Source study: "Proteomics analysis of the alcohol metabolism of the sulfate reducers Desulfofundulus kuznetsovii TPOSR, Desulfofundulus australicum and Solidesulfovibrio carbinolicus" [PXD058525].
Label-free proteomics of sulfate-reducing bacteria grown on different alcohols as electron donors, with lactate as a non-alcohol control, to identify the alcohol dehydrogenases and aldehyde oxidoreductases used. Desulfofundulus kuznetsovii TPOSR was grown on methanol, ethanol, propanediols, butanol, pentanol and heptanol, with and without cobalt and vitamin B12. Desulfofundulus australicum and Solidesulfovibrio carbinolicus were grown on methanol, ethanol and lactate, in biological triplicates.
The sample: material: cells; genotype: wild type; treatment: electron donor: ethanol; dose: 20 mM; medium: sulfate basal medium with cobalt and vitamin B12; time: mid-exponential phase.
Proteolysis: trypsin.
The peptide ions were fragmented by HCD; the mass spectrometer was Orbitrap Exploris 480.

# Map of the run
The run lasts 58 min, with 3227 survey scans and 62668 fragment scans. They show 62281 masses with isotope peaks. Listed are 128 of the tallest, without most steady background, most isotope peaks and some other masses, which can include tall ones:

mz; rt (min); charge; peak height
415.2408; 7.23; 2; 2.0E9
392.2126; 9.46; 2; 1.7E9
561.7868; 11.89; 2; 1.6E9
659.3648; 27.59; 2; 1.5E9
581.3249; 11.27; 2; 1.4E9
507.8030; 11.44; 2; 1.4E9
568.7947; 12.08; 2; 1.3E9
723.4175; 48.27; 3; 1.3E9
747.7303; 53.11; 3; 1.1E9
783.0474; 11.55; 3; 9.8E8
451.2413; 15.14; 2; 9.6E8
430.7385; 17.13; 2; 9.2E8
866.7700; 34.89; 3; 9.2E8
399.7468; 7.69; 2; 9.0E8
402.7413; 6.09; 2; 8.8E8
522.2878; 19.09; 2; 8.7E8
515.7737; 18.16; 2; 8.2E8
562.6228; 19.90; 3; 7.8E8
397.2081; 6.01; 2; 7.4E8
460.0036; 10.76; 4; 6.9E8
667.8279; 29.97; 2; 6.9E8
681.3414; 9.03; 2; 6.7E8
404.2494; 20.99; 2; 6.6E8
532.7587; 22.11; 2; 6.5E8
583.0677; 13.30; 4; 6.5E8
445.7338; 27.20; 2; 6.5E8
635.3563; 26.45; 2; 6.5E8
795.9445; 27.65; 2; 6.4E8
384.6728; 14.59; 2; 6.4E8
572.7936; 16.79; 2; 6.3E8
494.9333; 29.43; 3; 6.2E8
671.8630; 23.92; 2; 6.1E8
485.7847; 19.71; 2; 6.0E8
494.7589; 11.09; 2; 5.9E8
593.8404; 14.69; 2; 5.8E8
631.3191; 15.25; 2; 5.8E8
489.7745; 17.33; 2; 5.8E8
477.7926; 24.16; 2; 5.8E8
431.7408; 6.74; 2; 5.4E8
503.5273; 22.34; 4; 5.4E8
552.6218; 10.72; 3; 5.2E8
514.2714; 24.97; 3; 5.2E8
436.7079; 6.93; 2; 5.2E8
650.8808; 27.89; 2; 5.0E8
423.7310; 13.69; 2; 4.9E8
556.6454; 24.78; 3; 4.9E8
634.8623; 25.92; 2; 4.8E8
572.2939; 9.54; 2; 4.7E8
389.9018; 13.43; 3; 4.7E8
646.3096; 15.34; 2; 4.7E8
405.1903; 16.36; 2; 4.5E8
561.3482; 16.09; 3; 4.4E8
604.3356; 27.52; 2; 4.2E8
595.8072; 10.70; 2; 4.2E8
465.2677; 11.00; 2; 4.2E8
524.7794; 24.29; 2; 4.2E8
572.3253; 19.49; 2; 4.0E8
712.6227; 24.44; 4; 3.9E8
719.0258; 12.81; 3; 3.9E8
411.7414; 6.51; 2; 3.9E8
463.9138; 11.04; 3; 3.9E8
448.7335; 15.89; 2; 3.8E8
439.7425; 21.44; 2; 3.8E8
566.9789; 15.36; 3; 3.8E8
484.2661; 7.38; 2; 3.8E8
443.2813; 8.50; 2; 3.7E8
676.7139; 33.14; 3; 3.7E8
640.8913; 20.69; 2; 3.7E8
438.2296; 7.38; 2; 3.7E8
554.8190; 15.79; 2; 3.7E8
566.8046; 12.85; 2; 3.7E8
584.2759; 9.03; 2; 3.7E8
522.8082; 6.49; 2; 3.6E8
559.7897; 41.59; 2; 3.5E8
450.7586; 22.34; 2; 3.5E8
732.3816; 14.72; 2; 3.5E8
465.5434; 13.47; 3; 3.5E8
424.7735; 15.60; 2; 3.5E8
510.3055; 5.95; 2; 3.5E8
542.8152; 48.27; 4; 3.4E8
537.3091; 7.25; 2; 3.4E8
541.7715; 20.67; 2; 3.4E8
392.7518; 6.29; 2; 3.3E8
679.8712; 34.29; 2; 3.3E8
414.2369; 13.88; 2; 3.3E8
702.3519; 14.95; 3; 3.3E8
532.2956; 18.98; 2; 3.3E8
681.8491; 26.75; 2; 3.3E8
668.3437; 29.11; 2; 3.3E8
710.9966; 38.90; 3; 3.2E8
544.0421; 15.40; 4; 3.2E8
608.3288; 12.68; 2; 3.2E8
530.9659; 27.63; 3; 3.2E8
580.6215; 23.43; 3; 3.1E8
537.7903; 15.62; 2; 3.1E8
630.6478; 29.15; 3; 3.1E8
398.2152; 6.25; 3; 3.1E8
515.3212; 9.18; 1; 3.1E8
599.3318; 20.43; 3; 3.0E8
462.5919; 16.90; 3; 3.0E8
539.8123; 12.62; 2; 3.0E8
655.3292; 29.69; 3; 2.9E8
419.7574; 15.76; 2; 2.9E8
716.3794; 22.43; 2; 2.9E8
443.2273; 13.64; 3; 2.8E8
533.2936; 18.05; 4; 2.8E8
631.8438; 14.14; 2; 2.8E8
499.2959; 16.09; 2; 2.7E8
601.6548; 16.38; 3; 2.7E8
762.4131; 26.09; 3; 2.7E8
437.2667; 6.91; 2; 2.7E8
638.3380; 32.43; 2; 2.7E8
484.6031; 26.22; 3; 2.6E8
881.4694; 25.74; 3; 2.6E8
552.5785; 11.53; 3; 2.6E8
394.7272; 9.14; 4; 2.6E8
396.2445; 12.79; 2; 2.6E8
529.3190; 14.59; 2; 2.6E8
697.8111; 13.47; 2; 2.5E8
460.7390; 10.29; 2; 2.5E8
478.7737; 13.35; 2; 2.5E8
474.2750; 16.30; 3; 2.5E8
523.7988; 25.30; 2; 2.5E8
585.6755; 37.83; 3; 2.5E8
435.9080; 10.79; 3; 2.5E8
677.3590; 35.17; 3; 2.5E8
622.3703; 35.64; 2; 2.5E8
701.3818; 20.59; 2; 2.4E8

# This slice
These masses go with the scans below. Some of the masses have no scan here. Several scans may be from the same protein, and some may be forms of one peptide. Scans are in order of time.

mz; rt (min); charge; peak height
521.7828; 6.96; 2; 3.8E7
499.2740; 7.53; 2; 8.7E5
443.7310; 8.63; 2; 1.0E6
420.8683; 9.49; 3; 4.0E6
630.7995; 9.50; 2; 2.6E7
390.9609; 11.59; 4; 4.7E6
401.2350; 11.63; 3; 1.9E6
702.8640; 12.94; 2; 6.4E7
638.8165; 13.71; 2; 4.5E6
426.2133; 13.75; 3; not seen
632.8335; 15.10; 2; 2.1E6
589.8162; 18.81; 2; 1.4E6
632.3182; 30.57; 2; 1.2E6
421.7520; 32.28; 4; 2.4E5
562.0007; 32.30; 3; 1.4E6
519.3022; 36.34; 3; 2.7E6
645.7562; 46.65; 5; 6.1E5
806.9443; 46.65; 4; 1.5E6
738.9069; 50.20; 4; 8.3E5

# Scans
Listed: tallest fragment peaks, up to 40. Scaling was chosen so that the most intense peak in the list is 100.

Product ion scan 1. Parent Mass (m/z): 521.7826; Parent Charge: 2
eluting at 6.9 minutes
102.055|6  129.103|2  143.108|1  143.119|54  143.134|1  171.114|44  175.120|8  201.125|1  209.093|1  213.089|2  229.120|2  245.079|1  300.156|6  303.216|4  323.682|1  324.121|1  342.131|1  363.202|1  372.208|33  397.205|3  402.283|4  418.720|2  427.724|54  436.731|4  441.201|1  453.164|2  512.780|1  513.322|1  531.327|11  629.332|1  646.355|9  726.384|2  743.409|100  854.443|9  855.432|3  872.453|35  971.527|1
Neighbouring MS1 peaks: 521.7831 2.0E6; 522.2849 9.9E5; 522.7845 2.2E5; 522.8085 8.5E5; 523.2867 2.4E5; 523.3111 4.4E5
Assignment: AVEPDEVKR (confident, 99%)
Identified fragments:
| m/z | ion |
|---|---|
| 102.06 | Imm-E |
| 143.12 | a2 |
| 171.11 | b2 |
| 175.12 | y1 |
| 201.13 | int VE-CO |
| 213.09 | int PD |
| 229.12 | int VE |
| 245.08 | int DE |
| 300.16 | b3 |
| 303.22 | y2 |
| 323.68 | y5++ |
| 324.12 | int EPD-H2O |
| 342.13 | int EPD |
| 363.20 | y6-H2O++ |
| 372.21 | y6++ |
| 402.28 | y3 |
| 427.72 | y7-H2O++ |
| 436.73 | y7++ |
| 441.20 | int VEPD |
| 512.78 | p-H2O++ |
| 513.32 | y4-H2O |
| 531.33 | y4 |
| 629.33 | y5-NH3 |
| 646.36 | y5 |
| 726.38 | y6-NH3 |
| 743.41 | y6 |
| 854.44 | y7-H2O |
| 855.43 | y7-NH3 |
| 872.45 | y7 |
| 971.53 | y8 |

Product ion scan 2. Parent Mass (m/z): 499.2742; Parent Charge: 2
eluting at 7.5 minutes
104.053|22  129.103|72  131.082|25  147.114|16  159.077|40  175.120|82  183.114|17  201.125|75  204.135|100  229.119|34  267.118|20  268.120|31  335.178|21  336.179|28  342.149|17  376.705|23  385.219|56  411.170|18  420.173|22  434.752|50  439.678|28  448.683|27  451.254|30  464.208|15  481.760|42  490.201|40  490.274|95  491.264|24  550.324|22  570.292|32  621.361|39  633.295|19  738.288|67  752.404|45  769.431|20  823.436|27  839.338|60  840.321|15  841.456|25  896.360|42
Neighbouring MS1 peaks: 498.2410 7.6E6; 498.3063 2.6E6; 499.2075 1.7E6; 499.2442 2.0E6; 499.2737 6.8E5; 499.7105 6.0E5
Assignment: EVMAVHRR (possible, 50%); or something else (possible, 50%)
Identified fragments:
| m/z | ion |
|---|---|
| 104.05 | Imm-M |
| 175.12 | y1 |
| 201.13 | a2 |
| 229.12 | b2 |
| 342.15 | b3-H2O |
| 376.71 | y6-NH3++ |
| 385.22 | y6++ |
| 434.75 | y7++ |
| 451.25 | y3-NH3 |
| 490.27 | p-H2O++ |
| 550.32 | y4-NH3 |
| 621.36 | y5-NH3 |
| 752.40 | y6-NH3 |
| 769.43 | y6 |
| 823.44 | b7 |

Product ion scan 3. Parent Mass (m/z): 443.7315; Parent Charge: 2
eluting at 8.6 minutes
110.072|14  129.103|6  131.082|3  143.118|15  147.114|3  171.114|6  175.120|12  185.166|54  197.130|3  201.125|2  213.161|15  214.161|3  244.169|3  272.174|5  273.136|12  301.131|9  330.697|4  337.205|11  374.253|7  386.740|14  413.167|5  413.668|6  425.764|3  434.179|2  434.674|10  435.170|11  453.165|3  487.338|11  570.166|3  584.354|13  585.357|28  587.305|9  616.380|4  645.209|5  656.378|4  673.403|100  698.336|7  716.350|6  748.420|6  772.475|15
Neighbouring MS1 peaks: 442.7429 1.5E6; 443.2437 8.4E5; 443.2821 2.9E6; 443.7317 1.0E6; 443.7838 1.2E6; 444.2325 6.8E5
Relative to scan 1, this peptide measures about 156.10 Da lighter. Recurring here: that scan's b2. Shifted by that mass: scan 1's y2 to 147.11 (y1 here), y6 to 587.31 (y5 here), y7 to 716.35 (y6 here).
Assignment: AVEPDEVK (probable, 90%)
Identified fragments:
| m/z | ion |
|---|---|
| 129.10 | y1-H2O |
| 143.12 | a2 |
| 147.11 | y1 |
| 171.11 | b2 |
| 587.31 | y5 |
| 698.34 | y6-H2O |
| 716.35 | y6 |
Looks chimeric with: LVGEIAKR (2+), giving y1 175.12, b2 213.16, y3 374.25, y4 487.34, y5 616.38, y6 673.40

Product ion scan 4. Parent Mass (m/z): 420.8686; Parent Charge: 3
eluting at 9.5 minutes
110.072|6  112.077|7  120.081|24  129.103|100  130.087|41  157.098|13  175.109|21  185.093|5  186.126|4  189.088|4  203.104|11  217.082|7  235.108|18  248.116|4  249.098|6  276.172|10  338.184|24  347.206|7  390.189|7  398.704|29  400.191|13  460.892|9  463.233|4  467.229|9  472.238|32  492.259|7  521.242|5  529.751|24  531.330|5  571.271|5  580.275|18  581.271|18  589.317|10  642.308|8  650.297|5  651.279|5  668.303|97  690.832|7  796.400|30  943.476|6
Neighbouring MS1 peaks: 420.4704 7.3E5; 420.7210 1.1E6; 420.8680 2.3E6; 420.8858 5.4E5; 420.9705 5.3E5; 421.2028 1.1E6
Assignment: TTDFKSNEYR (confident, 99%)
Identified fragments:
| m/z | ion |
|---|---|
| 120.08 | Imm-F |
| 175.11 | a2 |
| 185.09 | b2-H2O |
| 189.09 | int TD-CO |
| 203.10 | b2 |
| 217.08 | int TD |
| 276.17 | int FK |
| 338.18 | y2 |
| 390.19 | y6-NH3++ |
| 398.70 | y6++ |
| 463.23 | y7-H2O++ |
| 467.23 | y3 |
| 472.24 | y7++ |
| 521.24 | y8-NH3++ |
| 529.75 | y8++ |
| 571.27 | y9-H2O++ |
| 580.28 | y9++ |
| 581.27 | y4 |
| 650.30 | y5-H2O |
| 651.28 | y5-NH3 |
| 668.30 | y5 |
| 796.40 | y6 |
| 943.48 | y7 |

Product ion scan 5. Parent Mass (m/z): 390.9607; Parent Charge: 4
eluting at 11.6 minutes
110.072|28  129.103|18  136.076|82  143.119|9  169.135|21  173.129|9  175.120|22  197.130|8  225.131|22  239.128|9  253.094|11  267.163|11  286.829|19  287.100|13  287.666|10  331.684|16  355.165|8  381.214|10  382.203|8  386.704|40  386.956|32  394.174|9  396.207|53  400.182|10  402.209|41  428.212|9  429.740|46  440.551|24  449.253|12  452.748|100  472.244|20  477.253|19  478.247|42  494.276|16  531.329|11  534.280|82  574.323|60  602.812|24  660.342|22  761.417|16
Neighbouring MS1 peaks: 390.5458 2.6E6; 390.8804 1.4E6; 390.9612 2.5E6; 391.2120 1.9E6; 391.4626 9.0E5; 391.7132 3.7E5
Assignment: KLDHYLEETTRR (confident, 99%)
Identified fragments:
| m/z | ion |
|---|---|
| 110.07 | Imm-H |
| 136.08 | Imm-Y |
| 175.12 | y1 |
| 239.13 | b4-NH3++ |
| 253.09 | int DH |
| 267.16 | y4++ |
| 331.68 | y5++ |
| 386.70 | p-NH3++++ |
| 386.96 | p-NH3++++ iso1 |
| 396.21 | y6++ |
| 402.21 | y9+++ |
| 440.55 | y10+++ |
| 452.75 | y7++ |
| 477.25 | b4-NH3 |
| 478.25 | y11+++ |
| 494.28 | b4 |
| 534.28 | y8++ |
| 602.81 | y9++ |

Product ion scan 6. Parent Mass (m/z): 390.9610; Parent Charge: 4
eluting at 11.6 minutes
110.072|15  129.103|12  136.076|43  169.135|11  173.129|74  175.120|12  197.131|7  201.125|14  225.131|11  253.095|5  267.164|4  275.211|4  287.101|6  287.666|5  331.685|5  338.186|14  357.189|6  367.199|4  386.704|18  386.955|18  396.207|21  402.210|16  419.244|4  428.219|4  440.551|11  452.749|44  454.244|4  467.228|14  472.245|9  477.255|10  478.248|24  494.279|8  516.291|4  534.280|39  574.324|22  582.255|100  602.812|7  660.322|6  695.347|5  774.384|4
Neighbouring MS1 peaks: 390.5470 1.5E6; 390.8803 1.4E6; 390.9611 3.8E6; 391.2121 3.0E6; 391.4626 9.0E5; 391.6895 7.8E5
The same precursor as scan 5 and at about the same time. Recurring here: that scan's y5++, y6++, y7++, y8++, y9++, y9+++, y10+++ and y11+++.
Assignment: KLDHYLEETTRR (confident, 99%)
Identified fragments:
| m/z | ion |
|---|---|
| 110.07 | Imm-H |
| 136.08 | Imm-Y |
| 175.12 | y1 |
| 253.10 | int DH |
| 267.16 | y4++ |
| 331.69 | y5++ |
| 386.70 | p-NH3++++ |
| 386.96 | p-NH3++++ iso1 |
| 396.21 | y6++ |
| 402.21 | y9+++ |
| 440.55 | y10+++ |
| 452.75 | y7++ |
| 477.26 | b4-NH3 |
| 478.25 | y11+++ |
| 494.28 | b4 |
| 516.29 | y4-NH3 |
| 534.28 | y8++ |
| 602.81 | y9++ |
| 660.32 | y10++ |
| 774.38 | y6-NH3 |

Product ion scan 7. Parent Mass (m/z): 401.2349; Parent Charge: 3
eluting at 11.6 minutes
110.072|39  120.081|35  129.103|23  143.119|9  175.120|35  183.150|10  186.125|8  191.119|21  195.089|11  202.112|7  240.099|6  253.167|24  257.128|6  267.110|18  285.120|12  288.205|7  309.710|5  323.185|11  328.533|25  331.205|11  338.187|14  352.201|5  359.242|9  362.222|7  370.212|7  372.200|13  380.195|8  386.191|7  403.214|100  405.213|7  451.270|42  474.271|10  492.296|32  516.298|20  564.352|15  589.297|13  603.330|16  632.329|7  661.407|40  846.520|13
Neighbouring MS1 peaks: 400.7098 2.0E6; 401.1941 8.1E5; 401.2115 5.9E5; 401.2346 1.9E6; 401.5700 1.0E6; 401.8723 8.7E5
Assignment: AFHGKPILYR (confident, 99%)
Identified fragments:
| m/z | ion |
|---|---|
| 110.07 | Imm-H |
| 120.08 | Imm-F |
| 175.12 | y1 |
| 186.13 | int GK |
| 191.12 | a2 |
| 195.09 | int HG |
| 323.19 | int HGK |
| 328.53 | y8+++ |
| 331.21 | y5++ |
| 338.19 | y2 |
| 451.27 | y3 |
| 492.30 | y8++ |
| 564.35 | y4 |
| 661.41 | y5 |
| 846.52 | y7 |

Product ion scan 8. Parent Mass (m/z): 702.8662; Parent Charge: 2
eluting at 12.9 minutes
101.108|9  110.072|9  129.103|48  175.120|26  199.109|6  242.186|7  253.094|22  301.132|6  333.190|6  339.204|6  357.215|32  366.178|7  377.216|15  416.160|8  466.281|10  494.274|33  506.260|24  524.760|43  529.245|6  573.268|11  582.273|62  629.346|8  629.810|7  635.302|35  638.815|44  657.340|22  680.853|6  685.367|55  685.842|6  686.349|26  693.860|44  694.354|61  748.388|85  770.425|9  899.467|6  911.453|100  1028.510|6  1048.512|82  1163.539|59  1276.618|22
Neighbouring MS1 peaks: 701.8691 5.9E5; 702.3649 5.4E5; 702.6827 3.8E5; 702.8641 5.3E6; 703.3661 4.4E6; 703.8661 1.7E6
Relative to scan 5, this peptide measures about 156.10 Da lighter. The peaks in common include scan 5's b4 and y1. Moved by the same mass, divided by the ion's charge: that scan's y9++ to 524.76 (y8++ here).
Assignment: KLDHYLEETTR (confident, 99%)
Identified fragments:
| m/z | ion |
|---|---|
| 101.11 | a1 |
| 110.07 | Imm-H |
| 175.12 | y1 |
| 242.19 | b2 |
| 253.09 | int DH |
| 301.13 | int HY |
| 339.20 | b3-H2O |
| 357.22 | b3 |
| 366.18 | int LDH |
| 377.22 | y3 |
| 416.16 | int DHY |
| 466.28 | a4 |
| 494.27 | b4 |
| 506.26 | y4 |
| 524.76 | y8++ |
| 529.25 | int LDHY |
| 573.27 | y9-H2O++ |
| 582.27 | y9++ |
| 629.35 | a5 |
| 629.81 | y10-H2O++ |
| 635.30 | y5 |
| 638.82 | y10++ |
| 657.34 | b5 |
| 693.86 | p-H2O++ |
| 694.35 | p-NH3++ |
| 748.39 | y6 |
| 770.43 | b6 |
| 899.47 | b7 |
| 911.45 | y7 |
| 1028.51 | b8 |
| 1048.51 | y8 |
| 1163.54 | y9 |
| 1276.62 | y10 |

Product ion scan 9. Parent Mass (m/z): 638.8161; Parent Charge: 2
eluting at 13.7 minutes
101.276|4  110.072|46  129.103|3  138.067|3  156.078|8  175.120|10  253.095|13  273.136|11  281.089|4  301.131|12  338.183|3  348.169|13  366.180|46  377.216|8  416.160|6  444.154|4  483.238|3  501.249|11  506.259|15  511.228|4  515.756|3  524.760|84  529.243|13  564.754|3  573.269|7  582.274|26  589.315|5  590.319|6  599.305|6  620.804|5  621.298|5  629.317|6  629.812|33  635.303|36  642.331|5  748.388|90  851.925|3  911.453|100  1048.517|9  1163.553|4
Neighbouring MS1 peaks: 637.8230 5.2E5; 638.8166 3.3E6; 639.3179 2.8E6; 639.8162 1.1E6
Against scan 8, the neutral mass is about 128.10 Da lighter. Recurring here: scan 8's y3, y4, y5, y6, y7, y8, y8++ and y9++. Moved by the same mass: scan 8's b4 to 366.18 (b3 here), b5 to 529.24 (b4 here), b6 to 642.33 (b5 here).
Assignment: LDHYLEETTR (confident, 99%)
Identified fragments:
| m/z | ion |
|---|---|
| 110.07 | Imm-H |
| 175.12 | y1 |
| 253.10 | int DH |
| 273.14 | int HY-CO |
| 301.13 | int HY |
| 338.18 | a3 |
| 348.17 | b3-H2O |
| 366.18 | b3 |
| 377.22 | y3 |
| 416.16 | int DHY |
| 501.25 | a4 |
| 506.26 | y4 |
| 511.23 | b4-H2O |
| 515.76 | y8-H2O++ |
| 524.76 | y8++ |
| 529.24 | b4 |
| 573.27 | y9-H2O++ |
| 582.27 | y9++ |
| 629.81 | p-H2O++ |
| 635.30 | y5 |
| 642.33 | b5 |
| 748.39 | y6 |
| 911.45 | y7 |
| 1048.52 | y8 |

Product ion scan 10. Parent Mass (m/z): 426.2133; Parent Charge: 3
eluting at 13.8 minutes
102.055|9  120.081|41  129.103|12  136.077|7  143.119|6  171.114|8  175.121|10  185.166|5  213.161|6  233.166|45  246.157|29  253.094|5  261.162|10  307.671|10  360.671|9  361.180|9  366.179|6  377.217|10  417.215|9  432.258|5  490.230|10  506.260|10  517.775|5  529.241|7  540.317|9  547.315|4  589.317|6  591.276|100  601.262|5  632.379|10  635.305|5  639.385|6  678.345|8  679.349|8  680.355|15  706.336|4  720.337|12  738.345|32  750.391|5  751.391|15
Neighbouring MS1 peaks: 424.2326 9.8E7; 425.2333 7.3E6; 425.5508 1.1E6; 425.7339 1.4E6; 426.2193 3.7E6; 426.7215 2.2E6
Same neutral mass as scan 9, at another charge and at about the same time. Recurring here: that scan's b3, b4, y1, y3, y4 and y5.
Assignment: LDHYLEETTR (probable, 90%)
Identified fragments:
| m/z | ion |
|---|---|
| 102.06 | Imm-E |
| 136.08 | Imm-Y |
| 175.12 | y1 |
| 366.18 | b3 |
| 377.22 | y3 |
| 506.26 | y4 |
| 529.24 | b4 |
| 635.31 | y5 |

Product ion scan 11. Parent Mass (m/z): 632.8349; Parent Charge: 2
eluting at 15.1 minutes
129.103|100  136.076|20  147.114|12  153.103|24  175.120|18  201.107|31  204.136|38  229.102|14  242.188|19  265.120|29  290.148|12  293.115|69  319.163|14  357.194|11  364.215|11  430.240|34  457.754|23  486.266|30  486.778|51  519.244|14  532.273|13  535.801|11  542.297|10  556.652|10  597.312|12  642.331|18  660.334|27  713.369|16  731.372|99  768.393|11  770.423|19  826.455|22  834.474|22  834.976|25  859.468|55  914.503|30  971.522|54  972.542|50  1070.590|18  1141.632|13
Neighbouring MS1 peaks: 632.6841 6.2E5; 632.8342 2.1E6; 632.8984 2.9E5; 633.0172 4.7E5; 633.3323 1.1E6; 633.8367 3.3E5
Assignment: YEIKAQIEDR (confident, 99%)
Identified fragments:
| m/z | ion |
|---|---|
| 136.08 | Imm-Y |
| 175.12 | y1 |
| 242.19 | int IK |
| 265.12 | a2 |
| 290.15 | y2 |
| 293.12 | b2 |
| 430.24 | y7++ |
| 486.78 | y8++ |
| 532.27 | y4 |
| 542.30 | y9-H2O++ |
| 642.33 | y5-H2O |
| 660.33 | y5 |
| 713.37 | y6-H2O |
| 731.37 | y6 |
| 859.47 | y7 |
| 972.54 | y8 |

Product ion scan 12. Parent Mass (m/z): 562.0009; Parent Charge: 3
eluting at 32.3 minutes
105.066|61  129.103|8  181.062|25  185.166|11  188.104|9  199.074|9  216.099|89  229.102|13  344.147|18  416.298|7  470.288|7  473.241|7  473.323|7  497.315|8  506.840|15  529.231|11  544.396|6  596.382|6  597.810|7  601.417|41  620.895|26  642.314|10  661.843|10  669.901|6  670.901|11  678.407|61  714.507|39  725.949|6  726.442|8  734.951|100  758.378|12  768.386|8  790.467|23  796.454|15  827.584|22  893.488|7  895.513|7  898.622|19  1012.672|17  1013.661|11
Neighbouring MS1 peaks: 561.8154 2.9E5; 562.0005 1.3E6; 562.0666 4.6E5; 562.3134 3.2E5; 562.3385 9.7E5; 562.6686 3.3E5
Assignment: SQIDDLNALLGKIRK (confident, 99%)
Identified fragments:
| m/z | ion |
|---|---|
| 129.10 | y1-H2O |
| 188.10 | a2 |
| 199.07 | b2-NH3 |
| 216.10 | b2 |
| 344.15 | int IDD |
| 416.30 | y3 |
| 506.84 | y9++ |
| 544.40 | y4 |
| 601.42 | y5 |
| 620.90 | y11++ |
| 669.90 | y12-NH3++ |
| 678.41 | y12++ |
| 714.51 | y6 |
| 725.95 | y13-H2O++ |
| 726.44 | y13-NH3++ |
| 734.95 | y13++ |
| 790.47 | y14-NH3++ |
| 827.58 | y7 |
| 898.62 | y8 |
| 1012.67 | y9 |

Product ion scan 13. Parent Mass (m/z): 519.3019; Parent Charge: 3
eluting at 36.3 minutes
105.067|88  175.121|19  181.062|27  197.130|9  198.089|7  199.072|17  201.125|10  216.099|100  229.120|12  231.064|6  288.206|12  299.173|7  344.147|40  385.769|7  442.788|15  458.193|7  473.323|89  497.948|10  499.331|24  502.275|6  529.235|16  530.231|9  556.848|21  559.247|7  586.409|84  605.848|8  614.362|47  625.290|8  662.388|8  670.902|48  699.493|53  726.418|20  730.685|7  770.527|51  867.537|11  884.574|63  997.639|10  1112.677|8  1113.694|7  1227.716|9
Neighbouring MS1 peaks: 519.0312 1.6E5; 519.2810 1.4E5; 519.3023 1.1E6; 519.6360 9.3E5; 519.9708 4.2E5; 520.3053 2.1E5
Compared with scan 12, this peptide measures about 128.10 Da lighter. Shared peaks include that scan's b2. Moved by the same mass: scan 12's y3 to 288.21 (y2 here), y5 to 473.32 (y4 here), y6 to 586.41 (y5 here), y7 to 699.49 (y6 here), y8 to 770.53 (y7 here).
Assignment: SQIDDLNALLGKIR (confident, 99%)
Identified fragments:
| m/z | ion |
|---|---|
| 175.12 | y1 |
| 198.09 | b2-H2O |
| 199.07 | b2-NH3 |
| 201.13 | int ID-CO |
| 216.10 | b2 |
| 229.12 | int ID |
| 231.06 | int DD |
| 288.21 | y2 |
| 299.17 | int LNA |
| 344.15 | int IDD |
| 385.77 | y7++ |
| 442.79 | y8++ |
| 458.19 | int DDLN |
| 473.32 | y4 |
| 499.33 | y9++ |
| 556.85 | y10++ |
| 559.25 | b5 |
| 586.41 | y5 |
| 605.85 | y11-NH3++ |
| 614.36 | y11++ |
| 662.39 | y12-NH3++ |
| 670.90 | y12++ |
| 699.49 | y6 |
| 726.42 | y13-NH3++ |
| 770.53 | y7 |
| 884.57 | y8 |
| 1112.68 | y10 |
| 1227.72 | y11 |

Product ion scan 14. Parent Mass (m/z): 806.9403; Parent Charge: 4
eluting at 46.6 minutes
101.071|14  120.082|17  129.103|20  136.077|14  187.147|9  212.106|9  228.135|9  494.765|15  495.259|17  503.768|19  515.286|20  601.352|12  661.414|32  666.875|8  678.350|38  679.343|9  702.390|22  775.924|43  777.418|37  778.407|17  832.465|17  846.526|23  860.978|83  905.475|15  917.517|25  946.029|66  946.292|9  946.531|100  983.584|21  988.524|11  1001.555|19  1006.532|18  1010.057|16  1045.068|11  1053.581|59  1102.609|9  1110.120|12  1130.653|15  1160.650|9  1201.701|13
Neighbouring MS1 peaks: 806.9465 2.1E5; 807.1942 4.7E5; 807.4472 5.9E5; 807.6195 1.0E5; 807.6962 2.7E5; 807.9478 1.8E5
Assignment: SGKELYVQTLSQGLGLFAMAFHGKPILYR (confident, 99%)
Identified fragments:
| m/z | ion |
|---|---|
| 101.07 | Imm-Q |
| 120.08 | Imm-F |
| 136.08 | Imm-Y |
| 228.14 | int VQ |
| 494.77 | b9-H2O++ |
| 495.26 | b9-NH3++ |
| 503.77 | b9++ |
| 515.29 | b5 |
| 601.35 | y10++ |
| 661.41 | y5 |
| 666.88 | y11++ |
| 678.35 | b6 |
| 702.39 | y12++ |
| 775.92 | y13++ |
| 777.42 | b7 |
| 832.47 | y14++ |
| 846.53 | y7 |
| 860.98 | y15++ |
| 905.48 | b8 |
| 917.52 | y16++ |
| 946.03 | y17++ |
| 946.53 | y17++ iso1 |
| 983.58 | y8 |
| 988.52 | b9-H2O |
| 1001.56 | y18-NH3++ |
| 1006.53 | b9 |
| 1010.06 | y18++ |
| 1045.07 | y19-NH3++ |
| 1053.58 | y19++ |
| 1110.12 | y20++ |
| 1130.65 | y9 |
| 1160.65 | y21++ |
| 1201.70 | y10 |

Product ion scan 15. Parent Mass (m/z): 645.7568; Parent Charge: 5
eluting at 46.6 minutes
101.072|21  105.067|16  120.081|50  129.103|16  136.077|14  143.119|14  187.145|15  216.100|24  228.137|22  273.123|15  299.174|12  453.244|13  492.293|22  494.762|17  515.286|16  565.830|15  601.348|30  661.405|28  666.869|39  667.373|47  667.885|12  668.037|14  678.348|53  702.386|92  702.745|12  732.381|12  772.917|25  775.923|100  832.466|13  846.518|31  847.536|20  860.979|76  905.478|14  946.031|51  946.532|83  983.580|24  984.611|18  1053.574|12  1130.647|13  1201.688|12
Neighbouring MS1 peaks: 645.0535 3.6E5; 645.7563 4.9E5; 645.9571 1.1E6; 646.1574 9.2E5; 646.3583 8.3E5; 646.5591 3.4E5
Same neutral mass as scan 14, at another charge and at about the same time. The peaks in common include scan 14's y10++, y11++, y12++, y13++, y14++, y15++, y17++ and y19++.
Assignment: SGKELYVQTLSQGLGLFAMAFHGKPILYR (confident, 99%)
Identified fragments:
| m/z | ion |
|---|---|
| 101.07 | Imm-Q |
| 120.08 | Imm-F |
| 136.08 | Imm-Y |
| 216.10 | int SQ |
| 228.14 | int VQ |
| 273.12 | int SQG |
| 299.17 | int QGL |
| 453.24 | b8++ |
| 492.29 | y8++ |
| 494.76 | b9-H2O++ |
| 515.29 | b5 |
| 565.83 | y9++ |
| 601.35 | y10++ |
| 661.41 | y5 |
| 666.87 | y11++ |
| 667.37 | y11++ iso1 |
| 678.35 | b6 |
| 702.39 | y12++ |
| 775.92 | y13++ |
| 832.47 | y14++ |
| 846.52 | y7 |
| 860.98 | y15++ |
| 905.48 | b8 |
| 946.03 | y17++ |
| 946.53 | y17++ iso1 |
| 983.58 | y8 |
| 1053.57 | y19++ |
| 1130.65 | y9 |
| 1201.69 | y10 |

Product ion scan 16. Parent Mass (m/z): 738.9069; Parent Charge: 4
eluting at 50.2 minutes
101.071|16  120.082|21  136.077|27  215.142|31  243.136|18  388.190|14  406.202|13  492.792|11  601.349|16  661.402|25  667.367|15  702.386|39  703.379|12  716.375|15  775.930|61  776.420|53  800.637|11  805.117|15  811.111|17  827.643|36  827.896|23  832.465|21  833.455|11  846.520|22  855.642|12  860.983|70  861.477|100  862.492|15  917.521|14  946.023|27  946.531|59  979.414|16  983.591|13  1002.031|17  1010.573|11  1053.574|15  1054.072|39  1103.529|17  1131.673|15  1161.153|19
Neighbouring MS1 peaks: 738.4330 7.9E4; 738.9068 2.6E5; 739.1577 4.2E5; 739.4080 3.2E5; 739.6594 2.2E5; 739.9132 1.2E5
Relative to scan 14, the neutral mass is about 272.13 Da lighter. Shared peaks include scan 14's y10++, y12++, y13++, y14++, y15++, y16++, y17++ and y19++.
Assignment: ELYVQTLSQGLGLFAMAFHGKPILYR (confident, 99%)
Identified fragments:
| m/z | ion |
|---|---|
| 101.07 | Imm-Q |
| 120.08 | Imm-F |
| 136.08 | Imm-Y |
| 215.14 | a2 |
| 243.14 | b2 |
| 388.19 | b3-H2O |
| 406.20 | b3 |
| 601.35 | y10++ |
| 661.40 | y5 |
| 702.39 | y12++ |
| 716.38 | b6-H2O |
| 775.93 | y13++ |
| 832.47 | y14++ |
| 846.52 | y7 |
| 860.98 | y15++ |
| 861.48 | y15++ iso1 |
| 917.52 | y16++ |
| 946.02 | y17++ |
| 946.53 | y17++ iso1 |
| 983.59 | y8 |
| 1053.57 | y19++ |

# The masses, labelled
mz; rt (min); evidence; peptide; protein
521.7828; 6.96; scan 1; AVEPDEVKR; Phosphoenolpyruvate synthase (A0A4P6HLI7)
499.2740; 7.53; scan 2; EVMAVHRR (uncertain); Phosphoenolpyruvate synthase (A0A4P6HLI7), if the peptide is right
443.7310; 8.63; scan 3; AVEPDEVK; Phosphoenolpyruvate synthase (A0A4P6HLI7)
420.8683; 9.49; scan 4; TTDFKSNEYR; Phosphoenolpyruvate synthase (A0A4P6HLI7)
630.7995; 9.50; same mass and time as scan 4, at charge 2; TTDFKSNEYR; Phosphoenolpyruvate synthase (A0A4P6HLI7)
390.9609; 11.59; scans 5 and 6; KLDHYLEETTRR; Phosphoenolpyruvate synthase (A0A4P6HLI7)
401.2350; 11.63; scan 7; AFHGKPILYR; Phosphoenolpyruvate synthase (A0A4P6HLI7)
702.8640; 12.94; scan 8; KLDHYLEETTR; Phosphoenolpyruvate synthase (A0A4P6HLI7)
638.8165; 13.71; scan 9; LDHYLEETTR; Phosphoenolpyruvate synthase (A0A4P6HLI7)
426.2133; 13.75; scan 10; LDHYLEETTR; Phosphoenolpyruvate synthase (A0A4P6HLI7)
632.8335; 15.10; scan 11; YEIKAQIEDR; Phosphoenolpyruvate synthase (A0A4P6HLI7)
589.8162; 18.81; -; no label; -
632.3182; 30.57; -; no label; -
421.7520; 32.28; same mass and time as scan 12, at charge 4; SQIDDLNALLGKIRK; Phosphoenolpyruvate synthase (A0A4P6HLI7)
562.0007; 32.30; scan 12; SQIDDLNALLGKIRK; Phosphoenolpyruvate synthase (A0A4P6HLI7)
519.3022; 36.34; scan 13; SQIDDLNALLGKIR; Phosphoenolpyruvate synthase (A0A4P6HLI7)
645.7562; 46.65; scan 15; SGKELYVQTLSQGLGLFAMAFHGKPILYR; Phosphoenolpyruvate synthase (A0A4P6HLI7)
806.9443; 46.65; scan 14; SGKELYVQTLSQGLGLFAMAFHGKPILYR; Phosphoenolpyruvate synthase (A0A4P6HLI7)
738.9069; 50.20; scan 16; ELYVQTLSQGLGLFAMAFHGKPILYR; Phosphoenolpyruvate synthase (A0A4P6HLI7)

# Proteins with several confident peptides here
- Scans 1, 3, 4, 5, 6, 7, 8, 9, 10, 11, 12, 13, 14, 15 and 16: 12 peptides of Phosphoenolpyruvate synthase (C3Y92_12885, A0A4P6HLI7, Solidesulfovibrio carbinolicus). These scans cover residues 724-735, 763-771, 773-782, 814-828 and 837-875 of its 1195 residues. Scan 2 may belong here too.